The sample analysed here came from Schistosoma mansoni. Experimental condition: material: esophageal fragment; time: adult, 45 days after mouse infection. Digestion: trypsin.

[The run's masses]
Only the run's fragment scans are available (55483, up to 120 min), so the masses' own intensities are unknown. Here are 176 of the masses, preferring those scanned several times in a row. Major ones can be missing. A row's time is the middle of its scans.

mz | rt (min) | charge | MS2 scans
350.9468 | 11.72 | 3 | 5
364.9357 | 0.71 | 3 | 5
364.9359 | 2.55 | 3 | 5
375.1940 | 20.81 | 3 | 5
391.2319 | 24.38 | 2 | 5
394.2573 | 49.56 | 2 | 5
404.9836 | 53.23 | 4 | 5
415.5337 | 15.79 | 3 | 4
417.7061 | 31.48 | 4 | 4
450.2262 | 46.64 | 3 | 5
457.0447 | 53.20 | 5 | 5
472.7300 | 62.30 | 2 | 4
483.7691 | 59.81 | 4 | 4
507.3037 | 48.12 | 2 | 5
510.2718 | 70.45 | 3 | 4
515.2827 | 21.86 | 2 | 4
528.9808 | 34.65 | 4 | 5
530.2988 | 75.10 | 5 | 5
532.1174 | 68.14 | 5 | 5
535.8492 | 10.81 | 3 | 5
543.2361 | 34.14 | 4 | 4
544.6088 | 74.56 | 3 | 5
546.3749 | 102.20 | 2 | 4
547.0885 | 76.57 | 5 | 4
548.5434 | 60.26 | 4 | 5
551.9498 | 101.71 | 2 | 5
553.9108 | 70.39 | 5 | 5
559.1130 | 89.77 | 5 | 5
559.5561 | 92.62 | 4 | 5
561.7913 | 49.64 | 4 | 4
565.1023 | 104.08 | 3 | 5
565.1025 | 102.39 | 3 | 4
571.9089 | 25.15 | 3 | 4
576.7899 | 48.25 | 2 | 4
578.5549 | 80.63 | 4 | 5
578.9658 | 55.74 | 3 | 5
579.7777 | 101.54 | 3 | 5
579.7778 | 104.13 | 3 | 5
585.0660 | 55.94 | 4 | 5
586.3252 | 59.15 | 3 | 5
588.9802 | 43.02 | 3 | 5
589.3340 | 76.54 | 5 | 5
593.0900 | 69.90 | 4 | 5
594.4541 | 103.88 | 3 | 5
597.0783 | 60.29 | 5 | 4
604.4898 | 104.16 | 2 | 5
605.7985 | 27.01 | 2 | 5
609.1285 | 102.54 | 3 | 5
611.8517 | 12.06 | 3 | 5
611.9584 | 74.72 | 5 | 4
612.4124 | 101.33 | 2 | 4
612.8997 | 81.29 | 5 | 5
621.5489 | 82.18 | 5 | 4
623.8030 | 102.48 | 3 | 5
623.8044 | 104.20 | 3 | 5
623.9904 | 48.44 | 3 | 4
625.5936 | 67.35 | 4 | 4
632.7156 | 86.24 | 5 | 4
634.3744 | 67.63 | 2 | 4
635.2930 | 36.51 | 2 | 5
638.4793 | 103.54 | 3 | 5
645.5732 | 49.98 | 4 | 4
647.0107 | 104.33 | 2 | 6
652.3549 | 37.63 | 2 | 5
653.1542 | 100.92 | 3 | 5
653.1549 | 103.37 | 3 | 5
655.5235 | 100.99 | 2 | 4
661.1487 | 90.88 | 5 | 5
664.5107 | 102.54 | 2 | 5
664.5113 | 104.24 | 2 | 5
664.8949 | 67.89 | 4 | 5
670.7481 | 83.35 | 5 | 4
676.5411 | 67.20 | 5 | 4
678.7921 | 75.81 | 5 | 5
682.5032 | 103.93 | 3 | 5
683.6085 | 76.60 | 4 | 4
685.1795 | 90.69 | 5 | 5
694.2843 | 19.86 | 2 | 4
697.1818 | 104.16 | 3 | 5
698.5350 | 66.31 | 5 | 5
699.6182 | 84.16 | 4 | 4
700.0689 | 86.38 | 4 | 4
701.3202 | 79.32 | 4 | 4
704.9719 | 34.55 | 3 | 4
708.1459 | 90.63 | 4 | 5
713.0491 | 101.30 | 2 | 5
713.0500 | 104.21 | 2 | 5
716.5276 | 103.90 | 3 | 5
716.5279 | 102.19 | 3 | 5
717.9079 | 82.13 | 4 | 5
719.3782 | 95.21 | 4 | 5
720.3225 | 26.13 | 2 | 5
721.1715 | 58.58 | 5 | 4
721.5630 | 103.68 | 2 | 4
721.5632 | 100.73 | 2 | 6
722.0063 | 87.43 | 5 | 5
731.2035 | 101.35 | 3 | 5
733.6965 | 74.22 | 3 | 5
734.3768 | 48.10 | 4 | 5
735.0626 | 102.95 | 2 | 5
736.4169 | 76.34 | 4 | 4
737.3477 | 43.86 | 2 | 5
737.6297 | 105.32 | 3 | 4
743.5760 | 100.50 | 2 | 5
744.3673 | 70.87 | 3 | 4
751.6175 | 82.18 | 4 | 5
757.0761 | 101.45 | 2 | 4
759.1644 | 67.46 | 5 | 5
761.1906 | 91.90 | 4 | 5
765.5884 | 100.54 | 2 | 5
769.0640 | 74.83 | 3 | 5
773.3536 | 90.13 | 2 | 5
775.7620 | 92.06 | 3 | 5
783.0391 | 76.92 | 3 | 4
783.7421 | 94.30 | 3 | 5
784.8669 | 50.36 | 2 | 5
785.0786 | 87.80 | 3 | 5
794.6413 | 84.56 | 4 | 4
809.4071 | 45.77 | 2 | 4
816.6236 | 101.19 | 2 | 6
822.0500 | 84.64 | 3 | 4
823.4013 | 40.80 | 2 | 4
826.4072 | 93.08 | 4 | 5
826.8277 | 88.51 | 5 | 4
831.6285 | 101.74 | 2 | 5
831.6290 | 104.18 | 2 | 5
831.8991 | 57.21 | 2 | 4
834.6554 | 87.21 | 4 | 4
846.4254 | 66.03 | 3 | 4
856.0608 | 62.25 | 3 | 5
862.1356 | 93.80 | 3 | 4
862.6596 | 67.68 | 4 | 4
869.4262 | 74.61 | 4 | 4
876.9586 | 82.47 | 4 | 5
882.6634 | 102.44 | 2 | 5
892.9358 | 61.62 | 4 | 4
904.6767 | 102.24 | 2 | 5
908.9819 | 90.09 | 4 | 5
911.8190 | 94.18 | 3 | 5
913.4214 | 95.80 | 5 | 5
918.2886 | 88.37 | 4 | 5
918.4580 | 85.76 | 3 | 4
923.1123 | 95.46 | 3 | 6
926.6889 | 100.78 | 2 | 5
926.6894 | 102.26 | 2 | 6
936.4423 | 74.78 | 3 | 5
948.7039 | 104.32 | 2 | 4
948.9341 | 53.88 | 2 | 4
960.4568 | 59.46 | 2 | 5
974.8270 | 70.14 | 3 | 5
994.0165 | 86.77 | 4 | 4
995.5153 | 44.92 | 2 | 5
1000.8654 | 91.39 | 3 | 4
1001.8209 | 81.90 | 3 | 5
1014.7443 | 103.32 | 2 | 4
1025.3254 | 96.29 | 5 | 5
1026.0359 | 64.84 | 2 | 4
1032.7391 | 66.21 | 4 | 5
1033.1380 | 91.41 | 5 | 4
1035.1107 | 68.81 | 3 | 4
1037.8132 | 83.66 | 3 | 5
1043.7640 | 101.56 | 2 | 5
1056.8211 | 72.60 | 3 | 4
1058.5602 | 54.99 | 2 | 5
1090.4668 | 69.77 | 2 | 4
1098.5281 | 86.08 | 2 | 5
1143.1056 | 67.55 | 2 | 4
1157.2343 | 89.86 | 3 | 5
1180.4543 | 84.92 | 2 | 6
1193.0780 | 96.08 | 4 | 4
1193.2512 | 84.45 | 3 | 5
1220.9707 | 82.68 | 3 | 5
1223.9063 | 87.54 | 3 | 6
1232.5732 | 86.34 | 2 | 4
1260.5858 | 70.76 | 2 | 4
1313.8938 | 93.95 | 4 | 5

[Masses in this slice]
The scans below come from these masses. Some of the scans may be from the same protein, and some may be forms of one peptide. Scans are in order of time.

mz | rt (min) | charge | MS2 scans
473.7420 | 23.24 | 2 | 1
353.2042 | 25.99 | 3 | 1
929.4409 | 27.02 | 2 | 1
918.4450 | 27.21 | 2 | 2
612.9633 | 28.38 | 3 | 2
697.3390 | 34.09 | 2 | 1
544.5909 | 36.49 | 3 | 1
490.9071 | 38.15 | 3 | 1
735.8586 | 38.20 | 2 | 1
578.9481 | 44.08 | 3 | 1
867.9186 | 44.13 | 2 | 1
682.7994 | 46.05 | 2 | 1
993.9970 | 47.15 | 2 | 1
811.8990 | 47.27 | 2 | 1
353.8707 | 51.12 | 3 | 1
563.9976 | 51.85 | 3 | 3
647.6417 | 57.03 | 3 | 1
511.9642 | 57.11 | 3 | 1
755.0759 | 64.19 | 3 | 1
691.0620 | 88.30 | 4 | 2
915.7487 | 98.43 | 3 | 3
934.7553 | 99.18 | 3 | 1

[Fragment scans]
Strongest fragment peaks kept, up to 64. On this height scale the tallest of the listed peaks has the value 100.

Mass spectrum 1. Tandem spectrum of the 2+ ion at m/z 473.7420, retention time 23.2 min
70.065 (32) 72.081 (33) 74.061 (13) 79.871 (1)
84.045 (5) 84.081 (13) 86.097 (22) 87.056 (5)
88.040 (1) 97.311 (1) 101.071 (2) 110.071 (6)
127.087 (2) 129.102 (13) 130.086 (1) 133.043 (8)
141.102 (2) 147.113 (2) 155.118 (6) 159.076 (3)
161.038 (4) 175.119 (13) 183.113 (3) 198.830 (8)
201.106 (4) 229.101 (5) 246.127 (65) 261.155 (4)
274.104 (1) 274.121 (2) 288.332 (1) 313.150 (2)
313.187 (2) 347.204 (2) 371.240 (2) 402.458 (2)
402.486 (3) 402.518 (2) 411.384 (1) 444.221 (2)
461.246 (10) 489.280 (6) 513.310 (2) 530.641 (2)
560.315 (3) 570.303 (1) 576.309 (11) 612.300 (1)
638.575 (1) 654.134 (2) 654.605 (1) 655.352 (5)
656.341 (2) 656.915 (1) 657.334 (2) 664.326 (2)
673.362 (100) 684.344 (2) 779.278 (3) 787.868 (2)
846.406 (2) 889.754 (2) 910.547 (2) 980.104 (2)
Candidate peptides:
#1 C(+57.02)IPSQVSR - 98%
Source protein: Choline transporter-like protein (A0A5K4F551)
Peak identities:
70.07,immonium P
72.08,immonium V
84.05,immonium Q-NH3
86.10,immonium L/I
101.07,immonium Q
133.04,a1
175.12,y1
246.13,a2
274.12,b2
313.15,int(PSQ)
489.28,y4
576.31,y5
655.35,y6-H2O
656.34,y6-NH3
673.36,y6

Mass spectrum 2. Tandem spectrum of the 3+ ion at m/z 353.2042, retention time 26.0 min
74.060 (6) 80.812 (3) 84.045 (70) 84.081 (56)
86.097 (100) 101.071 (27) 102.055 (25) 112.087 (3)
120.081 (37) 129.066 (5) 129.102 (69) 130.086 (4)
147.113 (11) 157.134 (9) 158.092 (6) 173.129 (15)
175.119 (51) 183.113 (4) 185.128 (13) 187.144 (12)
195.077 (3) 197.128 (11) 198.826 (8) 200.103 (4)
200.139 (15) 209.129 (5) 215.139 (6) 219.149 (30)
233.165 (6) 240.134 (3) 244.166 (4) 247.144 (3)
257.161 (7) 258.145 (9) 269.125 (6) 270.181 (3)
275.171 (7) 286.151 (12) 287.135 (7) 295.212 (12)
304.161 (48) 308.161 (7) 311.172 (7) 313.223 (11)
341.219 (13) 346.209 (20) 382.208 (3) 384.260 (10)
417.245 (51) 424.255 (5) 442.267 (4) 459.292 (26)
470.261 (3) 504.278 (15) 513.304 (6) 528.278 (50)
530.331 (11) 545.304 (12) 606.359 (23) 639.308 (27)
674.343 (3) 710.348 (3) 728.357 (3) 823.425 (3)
Candidate peptides:
#1 AKLAEQLER - 99%
Source protein: 14-3-3 epsilon (Q9U491)
Peak identities:
84.05,immonium E-H2O
84.08,immonium K-NH3
86.10,immonium L/I
101.07,immonium Q
102.06,immonium E
112.09,immonium R-NH3
158.09,y1-NH3
175.12,y1
183.11,b2-NH3
200.14,b2
209.13,y3++
286.15,y2-H2O
287.14,y2-NH3
295.21,b3-H2O
304.16,y2
313.22,b3
384.26,b4
417.25,y3
442.27,int(KLAE)
513.30,b5
528.28,y4-NH3
545.30,y4
674.34,y5
728.36,y6-NH3

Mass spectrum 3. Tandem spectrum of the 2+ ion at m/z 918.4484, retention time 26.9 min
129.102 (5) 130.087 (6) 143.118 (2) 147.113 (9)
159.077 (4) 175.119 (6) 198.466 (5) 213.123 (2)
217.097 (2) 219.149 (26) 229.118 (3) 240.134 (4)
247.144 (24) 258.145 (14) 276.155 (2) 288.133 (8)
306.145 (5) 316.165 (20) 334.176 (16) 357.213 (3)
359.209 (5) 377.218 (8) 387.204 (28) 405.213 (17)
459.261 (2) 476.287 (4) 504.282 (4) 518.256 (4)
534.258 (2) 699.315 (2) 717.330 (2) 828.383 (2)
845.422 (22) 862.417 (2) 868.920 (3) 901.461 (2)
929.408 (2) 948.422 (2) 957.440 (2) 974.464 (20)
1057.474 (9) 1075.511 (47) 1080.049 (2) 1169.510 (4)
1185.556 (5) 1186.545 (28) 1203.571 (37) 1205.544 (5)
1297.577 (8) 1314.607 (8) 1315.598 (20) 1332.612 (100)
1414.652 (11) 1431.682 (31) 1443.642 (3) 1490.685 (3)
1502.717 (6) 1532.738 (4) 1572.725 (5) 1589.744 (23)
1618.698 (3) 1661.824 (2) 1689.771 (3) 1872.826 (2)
Candidate peptides:
#1 VFSAVEQTEGNRGNAEK - 99%
Source protein: 14-3-3 epsilon (Q9U491)
Peak identities:
129.10,y1-H2O
130.09,y1-NH3
147.11,y1
159.08,int(SA)
219.15,a2
229.12,int(VE)
247.14,b2
258.15,y2-H2O
276.16,y2
288.13,int(FSA-H2O)
306.15,int(FSA)
316.17,b3-H2O
334.18,b3
377.22,a4
387.20,b4-H2O
405.21,b4
476.29,a5
504.28,b5
518.26,y5
845.42,y8
868.92,y16++
957.44,y9-NH3
974.46,y9
1075.51,y10
1185.56,y11-H2O
1186.55,y11-NH3
1203.57,y11
1314.61,y12-H2O
1332.61,y12
1414.65,y13-NH3
1431.68,y13
1502.72,y14
1572.73,y15-NH3
1589.74,y15
1689.77,b16

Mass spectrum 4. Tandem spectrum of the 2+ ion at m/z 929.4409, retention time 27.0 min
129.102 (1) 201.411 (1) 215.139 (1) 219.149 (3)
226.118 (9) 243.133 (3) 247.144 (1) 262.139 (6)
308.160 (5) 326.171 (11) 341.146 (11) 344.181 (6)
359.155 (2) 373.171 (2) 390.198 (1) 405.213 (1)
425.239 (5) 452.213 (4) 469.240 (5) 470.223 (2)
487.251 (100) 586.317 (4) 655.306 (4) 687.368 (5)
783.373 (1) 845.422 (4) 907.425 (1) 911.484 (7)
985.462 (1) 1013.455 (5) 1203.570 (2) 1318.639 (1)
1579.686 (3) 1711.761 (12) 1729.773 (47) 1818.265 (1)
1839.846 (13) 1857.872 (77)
Candidate peptides:
#1 VFSAVEQTEGNRGNAEK with a sodium ion in place of a proton (+21.982 Da) (unlocalised) - 40%
#2 something unlisted - 60%
Source protein: 14-3-3 epsilon (Q9U491), if the peptide is right
Peak identities:
129.10,y1-H2O
219.15,a2
247.14,b2
405.21,b4
655.31,b6
845.42,y8
985.46,a9
1013.46,b9
1203.57,y11
1711.76,b16
1857.87,precursor

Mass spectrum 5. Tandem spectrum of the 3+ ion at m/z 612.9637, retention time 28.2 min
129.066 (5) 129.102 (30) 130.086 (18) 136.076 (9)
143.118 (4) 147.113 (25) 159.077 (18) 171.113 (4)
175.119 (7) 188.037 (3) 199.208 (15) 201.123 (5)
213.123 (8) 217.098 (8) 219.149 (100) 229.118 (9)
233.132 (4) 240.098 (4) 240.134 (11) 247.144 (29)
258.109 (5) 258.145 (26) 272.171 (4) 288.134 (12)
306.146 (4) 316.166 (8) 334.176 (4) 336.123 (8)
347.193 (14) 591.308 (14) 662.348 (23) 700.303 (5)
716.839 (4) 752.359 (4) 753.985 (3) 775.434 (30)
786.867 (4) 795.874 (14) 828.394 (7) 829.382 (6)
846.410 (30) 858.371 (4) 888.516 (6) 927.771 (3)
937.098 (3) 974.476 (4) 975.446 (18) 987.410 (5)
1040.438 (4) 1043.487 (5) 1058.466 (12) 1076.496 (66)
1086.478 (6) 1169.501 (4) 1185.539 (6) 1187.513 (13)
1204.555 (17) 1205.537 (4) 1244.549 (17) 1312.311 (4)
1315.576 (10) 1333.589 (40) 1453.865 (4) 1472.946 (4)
Relative to scan 3, this peptide measures about 0.99 Da heavier. Recurring here: scan 3's b2, b3 and y1. Shifted by that mass: that scan's y8 to 846.41, y9 to 975.45, y10 to 1076.50, y11 to 1204.56, y12 to 1333.59.
Candidate peptides:
#1 VFSAVEQTEGNRGN(+0.98)AEK - 80%
#2 VFSAVEQTEGN(+0.98)RGNAEK - 15%
Positional isomers that this scan does not fully resolve.
Source protein: 14-3-3 epsilon (Q9U491)
Peak identities for the leading candidate:
129.10,y1-H2O
130.09,y1-NH3
143.12,int(AV-CO)
147.11,y1
159.08,int(SA)
171.11,int(AV)
201.12,int(VE-CO)
219.15,a2
229.12,int(VE)
240.10,int(EQ-H2O)
247.14,b2
258.11,int(EQ)
258.15,y2-H2O
288.13,int(FSA-H2O)
306.15,int(FSA)
316.17,b3-H2O
334.18,b3
347.19,y3
716.84,y13++
752.36,y14++
786.87,y15-H2O++
795.87,y15++
828.39,y8-H2O
829.38,y8-NH3
846.41,y8
975.45,y9
1076.50,y10
1187.51,y11-NH3
1204.56,y11
1315.58,y12-H2O
1333.59,y12

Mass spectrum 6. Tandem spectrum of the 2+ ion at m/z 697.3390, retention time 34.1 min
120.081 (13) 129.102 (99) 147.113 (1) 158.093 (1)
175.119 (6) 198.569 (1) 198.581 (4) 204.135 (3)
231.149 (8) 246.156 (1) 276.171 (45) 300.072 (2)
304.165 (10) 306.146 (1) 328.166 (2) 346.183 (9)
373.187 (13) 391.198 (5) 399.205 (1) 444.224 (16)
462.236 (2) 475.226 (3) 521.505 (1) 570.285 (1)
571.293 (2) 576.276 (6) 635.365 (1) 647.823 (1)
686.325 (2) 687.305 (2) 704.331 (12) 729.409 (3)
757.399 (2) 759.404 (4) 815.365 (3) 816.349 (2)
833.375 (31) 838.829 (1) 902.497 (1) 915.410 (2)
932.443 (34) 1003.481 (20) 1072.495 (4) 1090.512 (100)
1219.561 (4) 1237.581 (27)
Candidate peptides:
#1 (+57.02)-VFSAVEQTEGNR - 80%
#2 something unlisted - 20%
Source protein: 14-3-3 epsilon (Q9U491), if the peptide is right
Peak identities:
120.08,immonium F
129.10,a1
158.09,y1-NH3
175.12,y1
276.17,a2
304.17,b2
306.15,int(FSA)
346.18,y3
373.19,b3-H2O
391.20,b3
444.22,b4-H2O
462.24,b4
475.23,y4
576.28,y5
686.33,y6-H2O
687.31,y6-NH3
704.33,y6
815.37,y7-H2O
816.35,y7-NH3
833.38,y7
915.41,y8-NH3
932.44,y8
1003.48,y9
1072.50,y10-H2O
1090.51,y10
1219.56,b11
1237.58,y11

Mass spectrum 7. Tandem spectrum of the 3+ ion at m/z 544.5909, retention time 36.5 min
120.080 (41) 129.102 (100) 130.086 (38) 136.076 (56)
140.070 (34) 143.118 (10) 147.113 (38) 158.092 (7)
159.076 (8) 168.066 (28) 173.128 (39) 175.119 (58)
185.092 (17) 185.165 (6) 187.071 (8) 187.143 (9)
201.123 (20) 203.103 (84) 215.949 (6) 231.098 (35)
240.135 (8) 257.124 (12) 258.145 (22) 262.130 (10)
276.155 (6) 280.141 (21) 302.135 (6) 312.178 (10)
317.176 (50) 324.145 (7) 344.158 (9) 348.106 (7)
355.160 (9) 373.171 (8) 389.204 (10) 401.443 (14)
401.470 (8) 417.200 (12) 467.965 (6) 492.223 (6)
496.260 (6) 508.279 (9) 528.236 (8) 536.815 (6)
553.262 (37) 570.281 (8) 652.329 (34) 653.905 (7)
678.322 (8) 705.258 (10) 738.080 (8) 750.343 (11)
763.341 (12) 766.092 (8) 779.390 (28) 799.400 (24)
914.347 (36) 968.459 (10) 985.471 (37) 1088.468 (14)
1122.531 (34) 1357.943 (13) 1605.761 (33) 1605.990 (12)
Candidate peptides:
#1 TEAAHHWFVYNEK - 99%
Source protein: Proteasome subunit alpha type (A0A3Q0KE53)
Peak identities:
120.08,immonium F
129.10,y1-H2O
130.09,y1-NH3
136.08,immonium Y
147.11,y1
203.10,a2
231.10,b2
258.15,y2-H2O
276.16,y2
280.14,int(AAH)
302.14,b3
324.15,b6++
355.16,b4-H2O
373.17,b4
417.20,int(AAHH)
492.22,b5-H2O
553.26,y4
570.28,int(HWFV)
652.33,y5
799.40,y6
968.46,y7-NH3
985.47,y7
1122.53,y8

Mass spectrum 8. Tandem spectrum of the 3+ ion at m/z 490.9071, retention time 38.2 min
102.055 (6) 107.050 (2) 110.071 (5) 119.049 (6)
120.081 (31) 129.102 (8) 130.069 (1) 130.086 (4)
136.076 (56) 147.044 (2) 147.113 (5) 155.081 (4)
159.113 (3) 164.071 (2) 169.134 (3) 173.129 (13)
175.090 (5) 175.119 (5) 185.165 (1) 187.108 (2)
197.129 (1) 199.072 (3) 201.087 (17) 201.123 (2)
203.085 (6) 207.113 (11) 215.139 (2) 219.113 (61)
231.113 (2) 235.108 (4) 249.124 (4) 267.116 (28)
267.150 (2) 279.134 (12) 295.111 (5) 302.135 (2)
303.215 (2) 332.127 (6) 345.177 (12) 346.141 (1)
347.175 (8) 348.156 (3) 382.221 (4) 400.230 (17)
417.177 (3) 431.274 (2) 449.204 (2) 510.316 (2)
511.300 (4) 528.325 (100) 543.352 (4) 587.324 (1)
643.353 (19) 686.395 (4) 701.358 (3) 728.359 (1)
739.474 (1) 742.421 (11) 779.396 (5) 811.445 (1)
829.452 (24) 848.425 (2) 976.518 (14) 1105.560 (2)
Candidate peptides:
#1 YMAEFSVDPQRK - 99%
Source protein: 14-3-3 epsilon (Q9U491)
Peak identities:
102.06,immonium E
120.08,immonium F
129.10,y1-H2O
130.09,y1-NH3
136.08,immonium Y
147.11,y1
159.11,int(SV-CO)
175.09,int(MA-CO)
187.11,int(SV)
201.09,int(AE)
203.09,int(MA)
207.11,int(FS-CO)
235.11,int(FS)
267.12,a2
295.11,b2
302.14,int(SVD)
303.22,y2
332.13,int(MAE)
348.16,int(AEF)
382.22,int(PQR)
431.27,y3
449.20,int(FSVD)
510.32,y4-H2O
511.30,y4-NH3
528.33,y4
643.35,y5
742.42,y6
811.45,y7-H2O
829.45,y7
976.52,y8
1105.56,y9

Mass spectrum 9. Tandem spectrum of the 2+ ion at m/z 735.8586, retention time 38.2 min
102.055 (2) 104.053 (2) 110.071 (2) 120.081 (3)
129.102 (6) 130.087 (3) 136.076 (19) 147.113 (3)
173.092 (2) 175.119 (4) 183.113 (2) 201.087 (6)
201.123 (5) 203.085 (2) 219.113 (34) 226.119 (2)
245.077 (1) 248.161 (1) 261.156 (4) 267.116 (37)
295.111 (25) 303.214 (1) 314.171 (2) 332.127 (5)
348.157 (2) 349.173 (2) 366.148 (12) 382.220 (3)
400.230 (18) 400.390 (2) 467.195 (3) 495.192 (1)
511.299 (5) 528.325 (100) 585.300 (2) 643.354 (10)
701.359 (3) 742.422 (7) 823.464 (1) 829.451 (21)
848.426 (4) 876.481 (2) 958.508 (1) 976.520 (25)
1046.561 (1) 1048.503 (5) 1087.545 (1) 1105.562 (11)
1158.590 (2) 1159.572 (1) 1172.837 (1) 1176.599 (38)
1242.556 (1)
Same neutral mass as scan 8, at another charge and at about the same time. Recurring here: that scan's y1, y2, y4, y5, y6, y7, y8 and y9.
Candidate peptides:
#1 YMAEFSVDPQRK - 99%
Source protein: 14-3-3 epsilon (Q9U491)
Peak identities:
102.06,immonium E
104.05,immonium M
120.08,immonium F
129.10,y1-H2O
130.09,y1-NH3
136.08,immonium Y
147.11,y1
173.09,int(AE-CO)
201.09,int(AE)
203.09,int(MA)
226.12,int(PQ)
267.12,a2
295.11,b2
303.21,y2
332.13,int(MAE)
348.16,int(AEF)
366.15,b3
382.22,int(PQR)
467.20,a4
495.19,b4
511.30,y4-NH3
528.33,y4
643.35,y5
742.42,y6
829.45,y7
958.51,y8-H2O
976.52,y8
1087.55,y9-H2O
1105.56,y9
1158.59,y10-H2O
1159.57,y10-NH3
1176.60,y10

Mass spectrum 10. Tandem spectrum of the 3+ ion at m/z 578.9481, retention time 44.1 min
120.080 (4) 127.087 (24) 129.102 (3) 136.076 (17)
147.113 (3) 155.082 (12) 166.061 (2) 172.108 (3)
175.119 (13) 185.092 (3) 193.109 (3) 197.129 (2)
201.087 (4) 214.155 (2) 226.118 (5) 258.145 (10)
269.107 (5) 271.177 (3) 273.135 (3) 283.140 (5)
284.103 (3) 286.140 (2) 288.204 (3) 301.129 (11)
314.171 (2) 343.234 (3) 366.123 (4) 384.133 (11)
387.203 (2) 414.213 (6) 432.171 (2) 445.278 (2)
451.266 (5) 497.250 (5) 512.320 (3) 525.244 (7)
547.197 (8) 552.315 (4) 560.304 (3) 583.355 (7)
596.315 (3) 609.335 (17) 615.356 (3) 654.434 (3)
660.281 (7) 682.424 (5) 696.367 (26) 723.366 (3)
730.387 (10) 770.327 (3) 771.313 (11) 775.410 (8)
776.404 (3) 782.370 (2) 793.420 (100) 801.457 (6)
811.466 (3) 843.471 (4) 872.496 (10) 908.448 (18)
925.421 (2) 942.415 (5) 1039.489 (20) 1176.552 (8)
Candidate peptides:
#1 GPQLYHMDPSGTYIR - 99%
Source protein: Proteasome subunit alpha type (A0A3Q0KE53)
Peak identities:
127.09,a2
136.08,immonium Y
155.08,b2
175.12,y1
185.09,int(PS)
226.12,int(PQ)
269.11,int(HM)
271.18,y2-NH3
273.14,int(YH-CO)
283.14,b3
288.20,y2
301.13,int(YH)
384.13,int(HMD)
414.21,int(LYH)
432.17,int(YHM)
451.27,y3
547.20,int(YHMD)
552.32,y4
609.34,y5
696.37,y6
775.41,y7-H2O
782.37,y13-NH3++
793.42,y7
908.45,y8
942.42,b8
1039.49,y9
1176.55,y10

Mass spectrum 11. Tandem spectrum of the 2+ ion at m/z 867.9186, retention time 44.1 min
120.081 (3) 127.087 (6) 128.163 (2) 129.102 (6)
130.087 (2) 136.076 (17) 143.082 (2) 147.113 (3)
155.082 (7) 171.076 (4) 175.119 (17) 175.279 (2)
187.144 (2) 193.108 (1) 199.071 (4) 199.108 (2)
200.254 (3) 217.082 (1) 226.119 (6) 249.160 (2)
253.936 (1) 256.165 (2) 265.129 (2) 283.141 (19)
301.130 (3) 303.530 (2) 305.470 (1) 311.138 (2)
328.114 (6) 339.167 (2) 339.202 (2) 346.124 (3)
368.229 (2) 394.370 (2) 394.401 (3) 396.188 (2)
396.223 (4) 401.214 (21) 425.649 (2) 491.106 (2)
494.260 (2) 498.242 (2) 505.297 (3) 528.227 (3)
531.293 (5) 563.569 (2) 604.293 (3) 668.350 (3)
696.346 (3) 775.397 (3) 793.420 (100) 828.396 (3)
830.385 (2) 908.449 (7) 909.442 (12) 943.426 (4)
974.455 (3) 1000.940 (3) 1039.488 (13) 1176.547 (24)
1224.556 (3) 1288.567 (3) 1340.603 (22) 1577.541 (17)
Same neutral mass as scan 10, at another charge and at about the same time. Recurring here: that scan's b2, b3, y1, y7, y8, y9 and y10.
Candidate peptides:
#1 GPQLYHMDPSGTYIR - 99%
Source protein: Proteasome subunit alpha type (A0A3Q0KE53)
Peak identities:
127.09,a2
136.08,immonium Y
155.08,b2
175.12,y1
226.12,int(PQ)
265.13,b3-H2O
283.14,b3
301.13,int(YH)
339.20,int(PQL)
368.23,a4
396.22,b4
668.35,a6
696.35,b6
793.42,y7
908.45,y8
1039.49,y9
1176.55,y10

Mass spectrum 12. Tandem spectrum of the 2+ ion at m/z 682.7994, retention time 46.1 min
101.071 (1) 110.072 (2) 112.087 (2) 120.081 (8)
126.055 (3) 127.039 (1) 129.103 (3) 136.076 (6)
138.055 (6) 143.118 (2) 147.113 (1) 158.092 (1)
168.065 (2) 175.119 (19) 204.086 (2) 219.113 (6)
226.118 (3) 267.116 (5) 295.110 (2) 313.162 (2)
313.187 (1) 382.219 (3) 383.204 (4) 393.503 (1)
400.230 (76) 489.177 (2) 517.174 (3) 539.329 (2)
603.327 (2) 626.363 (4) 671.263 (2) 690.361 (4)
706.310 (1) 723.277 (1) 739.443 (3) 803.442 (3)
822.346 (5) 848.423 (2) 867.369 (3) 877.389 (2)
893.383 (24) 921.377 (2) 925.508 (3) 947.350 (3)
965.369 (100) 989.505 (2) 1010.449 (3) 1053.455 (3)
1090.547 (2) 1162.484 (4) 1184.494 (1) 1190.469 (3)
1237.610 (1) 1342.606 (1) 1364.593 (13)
Candidate peptides: unidentified

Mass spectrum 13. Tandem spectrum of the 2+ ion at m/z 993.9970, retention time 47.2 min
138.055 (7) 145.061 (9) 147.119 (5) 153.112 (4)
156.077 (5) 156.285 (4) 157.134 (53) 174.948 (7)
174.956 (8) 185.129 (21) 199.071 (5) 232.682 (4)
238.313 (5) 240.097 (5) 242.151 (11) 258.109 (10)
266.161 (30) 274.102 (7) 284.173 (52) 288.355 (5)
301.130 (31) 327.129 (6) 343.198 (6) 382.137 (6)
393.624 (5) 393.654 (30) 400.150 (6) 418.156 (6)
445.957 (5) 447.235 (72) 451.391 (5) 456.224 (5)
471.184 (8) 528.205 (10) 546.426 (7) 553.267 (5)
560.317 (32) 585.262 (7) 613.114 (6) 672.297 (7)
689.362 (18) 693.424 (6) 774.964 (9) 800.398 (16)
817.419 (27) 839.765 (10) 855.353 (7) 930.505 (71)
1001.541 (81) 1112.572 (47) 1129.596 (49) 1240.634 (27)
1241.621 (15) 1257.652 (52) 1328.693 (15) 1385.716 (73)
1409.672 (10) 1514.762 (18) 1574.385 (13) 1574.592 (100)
Candidate peptides:
#1 AIGSGSEGAQQALQEIYHK - 99%
Source protein: Proteasome subunit alpha type (A0A3Q0KE53)
Peak identities:
145.06,int(GS)
157.13,a2
185.13,b2
240.10,int(QE-H2O)
242.15,b3
258.11,int(QE)
266.16,y2-H2O
274.10,int(GSE)
284.17,y2
301.13,int(YH)
447.24,y3
560.32,y4
689.36,y5
800.40,y6-NH3
817.42,y6
930.51,y7
1001.54,y8
1112.57,y9-NH3
1129.60,y9
1240.63,y10-NH3
1257.65,y10
1328.69,y11
1385.72,y12
1409.67,b15-H2O
1514.76,y13

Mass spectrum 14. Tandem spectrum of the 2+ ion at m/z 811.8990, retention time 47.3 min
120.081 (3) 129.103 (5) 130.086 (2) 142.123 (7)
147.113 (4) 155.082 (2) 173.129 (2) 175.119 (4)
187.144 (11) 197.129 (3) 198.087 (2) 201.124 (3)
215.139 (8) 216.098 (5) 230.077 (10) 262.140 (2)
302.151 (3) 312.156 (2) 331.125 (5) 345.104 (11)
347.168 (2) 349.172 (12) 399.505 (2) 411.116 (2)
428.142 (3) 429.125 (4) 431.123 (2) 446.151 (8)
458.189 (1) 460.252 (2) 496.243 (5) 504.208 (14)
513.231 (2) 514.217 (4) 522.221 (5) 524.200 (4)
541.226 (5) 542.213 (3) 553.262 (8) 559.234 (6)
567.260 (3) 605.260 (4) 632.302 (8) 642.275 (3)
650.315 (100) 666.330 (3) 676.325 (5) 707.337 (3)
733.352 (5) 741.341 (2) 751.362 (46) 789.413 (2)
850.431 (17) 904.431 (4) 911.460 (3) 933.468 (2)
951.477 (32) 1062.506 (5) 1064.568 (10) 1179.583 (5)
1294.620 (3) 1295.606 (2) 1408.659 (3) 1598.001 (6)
Candidate peptides:
#1 ITNDDLTVTPGFSDK - 99%
Source protein: Choline transporter-like protein (A0A5K4F551)
Peak identities:
120.08,immonium F
129.10,y1-H2O
130.09,y1-NH3
147.11,y1
155.08,int(PG)
173.13,int(TV-CO)
187.14,a2
197.13,b2-H2O
198.09,int(TN-H2O)
201.12,int(TV)
215.14,b2
216.10,int(TN)
230.08,int(ND)
262.14,y2
302.15,int(PGF)
312.16,b3-NH3
331.13,int(TND)
345.10,int(NDD)
349.17,y3
446.15,int(TNDD)
458.19,int(NDDL)
496.24,y4
504.21,int(PGFSD)
541.23,b5-H2O
542.21,b5-NH3
553.26,y5
559.23,b5
632.30,y6-H2O
650.32,y6
733.35,y7-H2O
751.36,y7
850.43,y8
933.47,y9-H2O
951.48,y9
1064.57,y10
1179.58,y11
1294.62,y12
1408.66,y13

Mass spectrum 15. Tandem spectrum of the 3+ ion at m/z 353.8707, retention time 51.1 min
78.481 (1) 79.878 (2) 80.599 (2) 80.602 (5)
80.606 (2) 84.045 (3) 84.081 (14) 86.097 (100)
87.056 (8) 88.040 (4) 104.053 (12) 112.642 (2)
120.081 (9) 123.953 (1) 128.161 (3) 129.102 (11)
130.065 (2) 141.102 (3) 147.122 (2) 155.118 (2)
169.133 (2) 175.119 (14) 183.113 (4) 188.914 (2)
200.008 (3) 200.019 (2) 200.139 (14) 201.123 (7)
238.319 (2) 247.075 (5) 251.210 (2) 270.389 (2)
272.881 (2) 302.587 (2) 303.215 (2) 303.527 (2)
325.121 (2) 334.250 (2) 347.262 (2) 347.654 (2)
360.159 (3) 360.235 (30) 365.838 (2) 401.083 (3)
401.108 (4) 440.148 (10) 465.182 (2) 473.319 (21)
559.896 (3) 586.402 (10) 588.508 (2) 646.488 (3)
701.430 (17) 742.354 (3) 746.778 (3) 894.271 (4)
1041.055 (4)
Candidate peptides:
#1 NLMDILGKR - 99%
Source protein: Choline transporter-like protein (A0A5K4F551)
Peak identities:
84.08,immonium K-NH3
86.10,immonium L/I
87.06,a1
88.04,immonium D
104.05,immonium M
175.12,y1
200.14,a2
247.08,int(MD)
303.22,y2
360.16,int(LMD)
360.24,y3
473.32,y4
586.40,y5
701.43,y6

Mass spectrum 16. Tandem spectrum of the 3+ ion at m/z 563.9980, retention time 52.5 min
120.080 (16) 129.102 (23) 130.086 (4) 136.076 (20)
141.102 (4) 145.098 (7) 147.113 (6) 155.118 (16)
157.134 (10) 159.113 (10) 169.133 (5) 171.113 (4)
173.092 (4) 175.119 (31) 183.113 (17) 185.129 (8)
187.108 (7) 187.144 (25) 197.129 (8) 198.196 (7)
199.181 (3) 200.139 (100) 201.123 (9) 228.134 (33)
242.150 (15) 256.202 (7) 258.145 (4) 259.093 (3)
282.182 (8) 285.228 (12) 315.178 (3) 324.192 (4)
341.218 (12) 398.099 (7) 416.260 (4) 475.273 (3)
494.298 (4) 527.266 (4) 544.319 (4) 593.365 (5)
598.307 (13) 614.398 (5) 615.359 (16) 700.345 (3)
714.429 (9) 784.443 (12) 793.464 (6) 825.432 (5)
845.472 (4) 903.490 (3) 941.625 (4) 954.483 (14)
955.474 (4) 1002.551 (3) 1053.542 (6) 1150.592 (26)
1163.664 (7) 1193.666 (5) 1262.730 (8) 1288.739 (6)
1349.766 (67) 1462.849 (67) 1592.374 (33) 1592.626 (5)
Candidate peptides:
#1 NLLSVAYKNVIGSRR - 90%
Source protein: 14-3-3 epsilon (Q9U491)
Peak identities:
136.08,immonium Y
159.11,int(SV-CO)
171.11,int(VA)
175.12,y1
183.11,int(LS-H2O)
187.11,int(SV)
200.14,a2
201.12,int(LS)
228.13,b2
258.15,int(SVA)
324.19,b3-NH3
341.22,b3
475.27,y4
784.44,y7-NH3
1163.66,y10
1262.73,y11
1349.77,y12
1462.85,y13

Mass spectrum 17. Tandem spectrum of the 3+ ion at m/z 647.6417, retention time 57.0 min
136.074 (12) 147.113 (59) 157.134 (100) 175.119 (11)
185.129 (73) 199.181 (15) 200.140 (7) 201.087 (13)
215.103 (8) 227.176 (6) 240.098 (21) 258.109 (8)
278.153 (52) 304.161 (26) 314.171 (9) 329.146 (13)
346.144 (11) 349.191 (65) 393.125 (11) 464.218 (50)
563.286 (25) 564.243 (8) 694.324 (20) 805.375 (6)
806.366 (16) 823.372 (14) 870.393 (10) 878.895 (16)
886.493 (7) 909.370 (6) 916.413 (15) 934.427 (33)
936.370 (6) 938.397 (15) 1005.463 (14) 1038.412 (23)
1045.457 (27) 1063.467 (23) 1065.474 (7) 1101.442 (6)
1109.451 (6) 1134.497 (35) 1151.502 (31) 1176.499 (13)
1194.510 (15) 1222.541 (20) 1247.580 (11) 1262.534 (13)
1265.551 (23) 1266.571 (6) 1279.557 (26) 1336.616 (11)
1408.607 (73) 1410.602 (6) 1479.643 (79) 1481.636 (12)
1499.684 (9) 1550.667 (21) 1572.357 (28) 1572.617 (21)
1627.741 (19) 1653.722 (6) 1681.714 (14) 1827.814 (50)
Candidate peptides:
#1 LAEQLERYDEMVDAMK - 99%
Source protein: 14-3-3 epsilon (Q9U491)
Peak identities:
136.07,immonium Y
147.11,y1
157.13,a2
185.13,b2
201.09,int(AE)
215.10,int(VD)
240.10,int(EQ-H2O)
258.11,int(EQ)
278.15,y2
314.17,b3
329.15,int(AEQ)
346.14,int(MVD)
349.19,y3
464.22,y4
563.29,y5
564.24,int(ERYD)
694.32,y6
805.38,y13-H2O++
823.37,y7
870.39,y14-NH3++
878.90,y14++
938.40,y8
1247.58,b10
1499.68,y12
1627.74,y13
1827.81,y15

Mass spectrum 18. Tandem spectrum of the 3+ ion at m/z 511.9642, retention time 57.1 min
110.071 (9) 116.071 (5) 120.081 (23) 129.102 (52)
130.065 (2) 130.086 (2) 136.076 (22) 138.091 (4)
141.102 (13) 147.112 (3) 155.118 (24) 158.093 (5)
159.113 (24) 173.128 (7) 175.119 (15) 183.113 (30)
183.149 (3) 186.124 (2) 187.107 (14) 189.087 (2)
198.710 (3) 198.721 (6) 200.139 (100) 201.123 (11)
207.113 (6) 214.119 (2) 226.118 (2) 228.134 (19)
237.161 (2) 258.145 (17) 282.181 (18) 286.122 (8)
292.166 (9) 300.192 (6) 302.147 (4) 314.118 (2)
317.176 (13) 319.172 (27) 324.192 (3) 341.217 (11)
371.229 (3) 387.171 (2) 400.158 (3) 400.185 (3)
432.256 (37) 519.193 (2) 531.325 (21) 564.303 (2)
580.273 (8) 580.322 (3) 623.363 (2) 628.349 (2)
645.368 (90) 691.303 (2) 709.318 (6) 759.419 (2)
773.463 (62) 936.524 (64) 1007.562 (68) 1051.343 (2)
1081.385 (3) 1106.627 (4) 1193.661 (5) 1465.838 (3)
Against scan 16, the neutral mass is about 156.10 Da lighter. Shared peaks include that scan's b2, b3 and y1. Moved by the same mass: that scan's y4 to 319.17 (y3 here), y10 to 1007.56 (y9 here), y11 to 1106.63 (y10 here), y12 to 1193.66 (y11 here).
Candidate peptides:
#1 NLLSVAYKNVIGSR - 99%
Source protein: 14-3-3 epsilon (Q9U491)
Peak identities:
136.08,immonium Y
158.09,y1-NH3
159.11,int(SV-CO)
173.13,int(LS-CO)
175.12,y1
183.11,int(LS-H2O)
186.12,int(NV-CO)
187.11,int(SV)
200.14,a2
201.12,int(LS)
214.12,int(NV)
228.13,b2
258.15,int(SVA)
282.18,int(LSV-H2O)
292.17,int(YK)
300.19,int(LSV)
302.15,y3-NH3
319.17,y3
324.19,b3-NH3
341.22,b3
371.23,int(LSVA)
432.26,y4
531.33,y5
645.37,y6
773.46,y7
936.52,y8
1007.56,y9
1106.63,y10
1193.66,y11

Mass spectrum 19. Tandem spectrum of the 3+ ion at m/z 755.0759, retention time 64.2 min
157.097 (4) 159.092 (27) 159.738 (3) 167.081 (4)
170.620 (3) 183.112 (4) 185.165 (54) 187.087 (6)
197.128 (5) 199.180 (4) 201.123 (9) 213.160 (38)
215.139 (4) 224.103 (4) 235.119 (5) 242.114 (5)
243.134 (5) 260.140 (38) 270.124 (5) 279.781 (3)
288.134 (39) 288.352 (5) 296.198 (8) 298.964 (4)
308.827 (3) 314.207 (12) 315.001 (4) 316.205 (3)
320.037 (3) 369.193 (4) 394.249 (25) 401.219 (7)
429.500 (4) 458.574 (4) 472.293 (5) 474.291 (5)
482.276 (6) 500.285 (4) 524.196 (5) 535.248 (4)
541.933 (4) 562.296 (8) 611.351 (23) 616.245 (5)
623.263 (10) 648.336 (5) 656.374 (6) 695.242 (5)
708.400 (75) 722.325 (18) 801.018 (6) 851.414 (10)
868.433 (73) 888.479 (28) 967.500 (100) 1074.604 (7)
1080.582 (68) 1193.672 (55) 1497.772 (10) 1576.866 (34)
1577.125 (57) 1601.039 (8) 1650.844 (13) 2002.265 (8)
Candidate peptides:
#1 IVTWLGPSSELLVC(+57.02)PHEVVK - 99%
Source protein: Ufm1-specific protease 2 (A0A3Q0KV46)
Peak identities:
159.09,immonium W
183.11,int(VT-H2O)
185.17,a2
201.12,int(VT)
213.16,b2
215.14,int(EL-CO)
224.10,int(GPS-H2O)
235.12,int(PH)
242.11,int(GPS)
243.13,int(EL)
260.14,int(TW-CO)
270.12,int(TW-H2O)
288.13,int(TW)
296.20,b3-H2O
314.21,b3
401.22,int(TWL)
472.29,a4
474.29,y4
482.28,b4-H2O
500.29,b4
562.30,int(PHEVV)
611.35,y5
708.40,y6
851.41,y7-NH3
868.43,y7
967.50,y8
1080.58,y9
1193.67,y10
1650.84,y15

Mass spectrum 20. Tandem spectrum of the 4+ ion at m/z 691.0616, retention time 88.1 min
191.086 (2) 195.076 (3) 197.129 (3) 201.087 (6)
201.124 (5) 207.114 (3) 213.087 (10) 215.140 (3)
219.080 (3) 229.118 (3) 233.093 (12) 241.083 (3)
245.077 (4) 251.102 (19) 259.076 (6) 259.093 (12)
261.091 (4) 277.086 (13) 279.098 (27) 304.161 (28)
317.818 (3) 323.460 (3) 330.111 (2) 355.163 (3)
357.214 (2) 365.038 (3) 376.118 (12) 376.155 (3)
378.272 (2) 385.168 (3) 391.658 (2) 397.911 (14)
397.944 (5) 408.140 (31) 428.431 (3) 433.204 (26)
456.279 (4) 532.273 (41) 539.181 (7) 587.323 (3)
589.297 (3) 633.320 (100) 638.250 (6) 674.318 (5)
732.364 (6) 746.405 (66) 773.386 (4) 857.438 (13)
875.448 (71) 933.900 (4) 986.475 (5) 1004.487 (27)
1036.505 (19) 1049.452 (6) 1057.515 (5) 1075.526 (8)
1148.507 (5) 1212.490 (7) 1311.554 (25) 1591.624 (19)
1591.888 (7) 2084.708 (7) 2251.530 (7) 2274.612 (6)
Candidate peptides:
#1 YDEMVDAMKEVVEM(+15.99)AEELTVEER - 98%
Source protein: 14-3-3 epsilon (Q9U491)
Peak identities:
191.09,int(M(+15.99)A-CO)
197.13,int(LT-H2O)
201.09,int(AE)
201.12,int(TV)
215.14,int(LT)
219.08,int(M(+15.99)A)
229.12,int(EV)
241.08,int(EE-H2O)
245.08,int(DE)
251.10,a2
259.08,int(EM(+15.99)-H2O)
259.09,int(EE)
261.09,int(EM)
277.09,int(EM(+15.99))
279.10,b2
304.16,y2
357.21,int(KEV)
376.12,int(DEM)
376.16,int(VEM(+15.99))
408.14,b3
433.20,y3
456.28,int(KEVV)
532.27,y4
539.18,b4
633.32,y5
638.25,b5
746.41,y6
857.44,y7-H2O
875.45,y7
986.48,y8-H2O
1004.49,y8
1057.52,y9-H2O
1075.53,y9
1212.49,b10
1311.55,b11

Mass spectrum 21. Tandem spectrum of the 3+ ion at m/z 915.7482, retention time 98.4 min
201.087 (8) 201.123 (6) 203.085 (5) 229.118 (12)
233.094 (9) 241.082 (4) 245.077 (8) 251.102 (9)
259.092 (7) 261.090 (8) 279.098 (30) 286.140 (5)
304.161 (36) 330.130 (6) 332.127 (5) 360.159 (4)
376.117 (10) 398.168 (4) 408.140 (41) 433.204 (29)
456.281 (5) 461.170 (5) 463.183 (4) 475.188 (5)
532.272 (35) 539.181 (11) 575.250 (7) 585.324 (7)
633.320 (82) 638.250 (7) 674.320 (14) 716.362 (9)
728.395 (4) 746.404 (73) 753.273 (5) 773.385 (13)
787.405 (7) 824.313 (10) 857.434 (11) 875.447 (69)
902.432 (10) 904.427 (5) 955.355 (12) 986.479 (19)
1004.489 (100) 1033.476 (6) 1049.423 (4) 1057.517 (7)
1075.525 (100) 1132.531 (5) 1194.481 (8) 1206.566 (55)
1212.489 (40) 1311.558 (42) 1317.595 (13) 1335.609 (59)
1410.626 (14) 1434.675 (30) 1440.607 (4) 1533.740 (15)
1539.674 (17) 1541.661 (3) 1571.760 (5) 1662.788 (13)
Compared with scan 20, this peptide measures about 15.99 Da lighter. Shared peaks include that scan's y2, y3, y4, y5, y6, y7, y8 and y9.
Candidate peptides:
#1 YDEMVDAMKEVVEMAEELTVEER - 99%
Source protein: 14-3-3 epsilon (Q9U491)
Peak identities:
201.09,int(AE)
201.12,int(TV)
203.09,int(AM)
229.12,int(EV)
241.08,int(EE-H2O)
245.08,int(DE)
251.10,a2
259.09,int(EE)
261.09,b2-H2O
279.10,b2
286.14,int(VDA)
304.16,y2
330.13,int(AEE)
332.13,int(EMA)
360.16,int(EMV)
376.12,int(DEM)
408.14,b3
433.20,y3
456.28,int(KEVV)
461.17,int(EMAE)
475.19,int(DEMV)
532.27,y4
539.18,b4
633.32,y5
638.25,b5
728.40,y6-H2O
746.40,y6
753.27,b6
824.31,b7
857.43,y7-H2O
875.45,y7
955.36,b8
986.48,y8-H2O
1004.49,y8
1057.52,y9-H2O
1075.53,y9
1194.48,b10-H2O
1206.57,y10
1212.49,b10
1311.56,b11
1317.60,y11-H2O
1335.61,y11
1410.63,b12
1434.68,y12
1533.74,y13
1539.67,b13
1662.79,y14

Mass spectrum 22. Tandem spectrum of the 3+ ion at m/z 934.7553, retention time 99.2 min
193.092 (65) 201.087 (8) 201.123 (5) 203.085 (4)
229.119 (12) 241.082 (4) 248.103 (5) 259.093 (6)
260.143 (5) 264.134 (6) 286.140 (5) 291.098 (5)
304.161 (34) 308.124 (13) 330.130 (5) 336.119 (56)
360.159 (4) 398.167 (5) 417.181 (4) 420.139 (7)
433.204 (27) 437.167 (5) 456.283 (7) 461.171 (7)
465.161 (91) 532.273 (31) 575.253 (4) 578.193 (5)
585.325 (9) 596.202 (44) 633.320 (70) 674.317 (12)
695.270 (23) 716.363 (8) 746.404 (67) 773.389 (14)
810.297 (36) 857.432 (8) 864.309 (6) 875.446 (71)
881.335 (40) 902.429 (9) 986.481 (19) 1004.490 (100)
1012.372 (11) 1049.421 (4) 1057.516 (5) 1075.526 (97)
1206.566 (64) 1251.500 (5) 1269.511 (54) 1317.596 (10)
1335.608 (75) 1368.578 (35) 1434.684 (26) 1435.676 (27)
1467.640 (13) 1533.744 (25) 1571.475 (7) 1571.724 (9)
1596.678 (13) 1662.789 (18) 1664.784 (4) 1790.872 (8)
Against scan 21, the neutral mass is about 57.02 Da heavier. The peaks in common include that scan's y7, y8, y9, y10, y11, y12, y13 and y14. Moved by the same mass: that scan's b2 to 336.12, b3 to 465.16, b4 to 596.20, b5 to 695.27, b6 to 810.30.
Candidate peptides:
#1 (+57.02)-YDEMVDAMKEVVEMAEELTVEER - 75%
#2 something unlisted - 25%
Source protein: 14-3-3 epsilon (Q9U491), if the peptide is right
Peak identities:
201.09,int(AE)
201.12,int(TV)
203.09,int(AM)
229.12,int(EV)
241.08,int(EE-H2O)
259.09,int(EE)
260.14,int(MK)
286.14,int(VDA)
304.16,y2
308.12,a2
330.13,int(AEE)
336.12,b2
360.16,int(EMV)
417.18,int(MVDA)
433.20,y3
437.17,a3
456.28,int(KEVV)
461.17,int(EMAE)
465.16,b3
532.27,y4
578.19,b4-H2O
596.20,b4
633.32,y5
695.27,b5
746.40,y6
810.30,b6
857.43,y7-H2O
875.45,y7
881.34,b7
986.48,y8-H2O
1004.49,y8
1012.37,b8
1057.52,y9-H2O
1075.53,y9
1206.57,y10
1251.50,b10-H2O
1269.51,b10
1317.60,y11-H2O
1335.61,y11
1368.58,b11
1434.68,y12
1435.68,y12 iso1
1467.64,b12
1533.74,y13
1596.68,b13
1662.79,y14
1790.87,y15

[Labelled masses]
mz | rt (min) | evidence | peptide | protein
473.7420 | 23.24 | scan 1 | C(+57.02)IPSQVSR | Choline transporter-like protein (A0A5K4F551)
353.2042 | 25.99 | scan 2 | AKLAEQLER | 14-3-3 epsilon (Q9U491)
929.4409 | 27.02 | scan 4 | VFSAVEQTEGNRGNAEK with a sodium ion in place of a proton (+21.982 Da) (unlocalised) (only a guess) | 14-3-3 epsilon (Q9U491), if the peptide is right
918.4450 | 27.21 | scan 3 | VFSAVEQTEGNRGNAEK | 14-3-3 epsilon (Q9U491)
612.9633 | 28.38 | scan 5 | VFSAVEQTEGNRGN(+0.98)AEK (site uncertain) | 14-3-3 epsilon (Q9U491)
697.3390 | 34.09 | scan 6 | (+57.02)-VFSAVEQTEGNR (uncertain) | 14-3-3 epsilon (Q9U491), if the peptide is right
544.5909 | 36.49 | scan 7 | TEAAHHWFVYNEK | Proteasome subunit alpha type (A0A3Q0KE53)
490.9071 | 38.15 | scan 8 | YMAEFSVDPQRK | 14-3-3 epsilon (Q9U491)
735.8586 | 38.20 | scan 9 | YMAEFSVDPQRK | 14-3-3 epsilon (Q9U491)
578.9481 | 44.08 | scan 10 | GPQLYHMDPSGTYIR | Proteasome subunit alpha type (A0A3Q0KE53)
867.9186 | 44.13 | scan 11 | GPQLYHMDPSGTYIR | Proteasome subunit alpha type (A0A3Q0KE53)
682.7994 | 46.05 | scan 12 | unknown | -
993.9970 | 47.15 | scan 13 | AIGSGSEGAQQALQEIYHK | Proteasome subunit alpha type (A0A3Q0KE53)
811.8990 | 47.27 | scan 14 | ITNDDLTVTPGFSDK | Choline transporter-like protein (A0A5K4F551)
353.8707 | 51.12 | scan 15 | NLMDILGKR | Choline transporter-like protein (A0A5K4F551)
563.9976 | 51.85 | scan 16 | NLLSVAYKNVIGSRR | 14-3-3 epsilon (Q9U491)
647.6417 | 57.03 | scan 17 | LAEQLERYDEMVDAMK | 14-3-3 epsilon (Q9U491)
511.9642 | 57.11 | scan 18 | NLLSVAYKNVIGSR | 14-3-3 epsilon (Q9U491)
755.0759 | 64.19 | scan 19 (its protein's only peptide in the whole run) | IVTWLGPSSELLVC(+57.02)PHEVVK | Ufm1-specific protease 2 (A0A3Q0KV46) (rests on one peptide)
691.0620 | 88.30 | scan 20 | YDEMVDAMKEVVEM(+15.99)AEELTVEER | 14-3-3 epsilon (Q9U491)
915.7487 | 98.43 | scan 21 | YDEMVDAMKEVVEMAEELTVEER | 14-3-3 epsilon (Q9U491)
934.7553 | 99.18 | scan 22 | (+57.02)-YDEMVDAMKEVVEMAEELTVEER (uncertain) | 14-3-3 epsilon (Q9U491), if the peptide is right

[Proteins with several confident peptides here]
- Scans 1, 14 and 15: 3 peptides of Choline transporter-like protein (A0A5K4F551). These scans cover residues 174-181, 399-413 and 704-712 of its 725 residues.
- Scans 2, 3, 5, 8, 9, 16, 17, 18, 20 and 21: 7 peptides of 14-3-3 epsilon (Q9U491). These scans cover residues 11-57, 62-78 and 131-142 of its 249 residues. Scans 4, 6 and 22 may belong here too.
- Scans 7, 10, 11 and 13: 3 peptides of Proteasome subunit alpha type (A0A3Q0KE53). These scans cover residues 94-106, 150-164 and 169-187 of its 254 residues.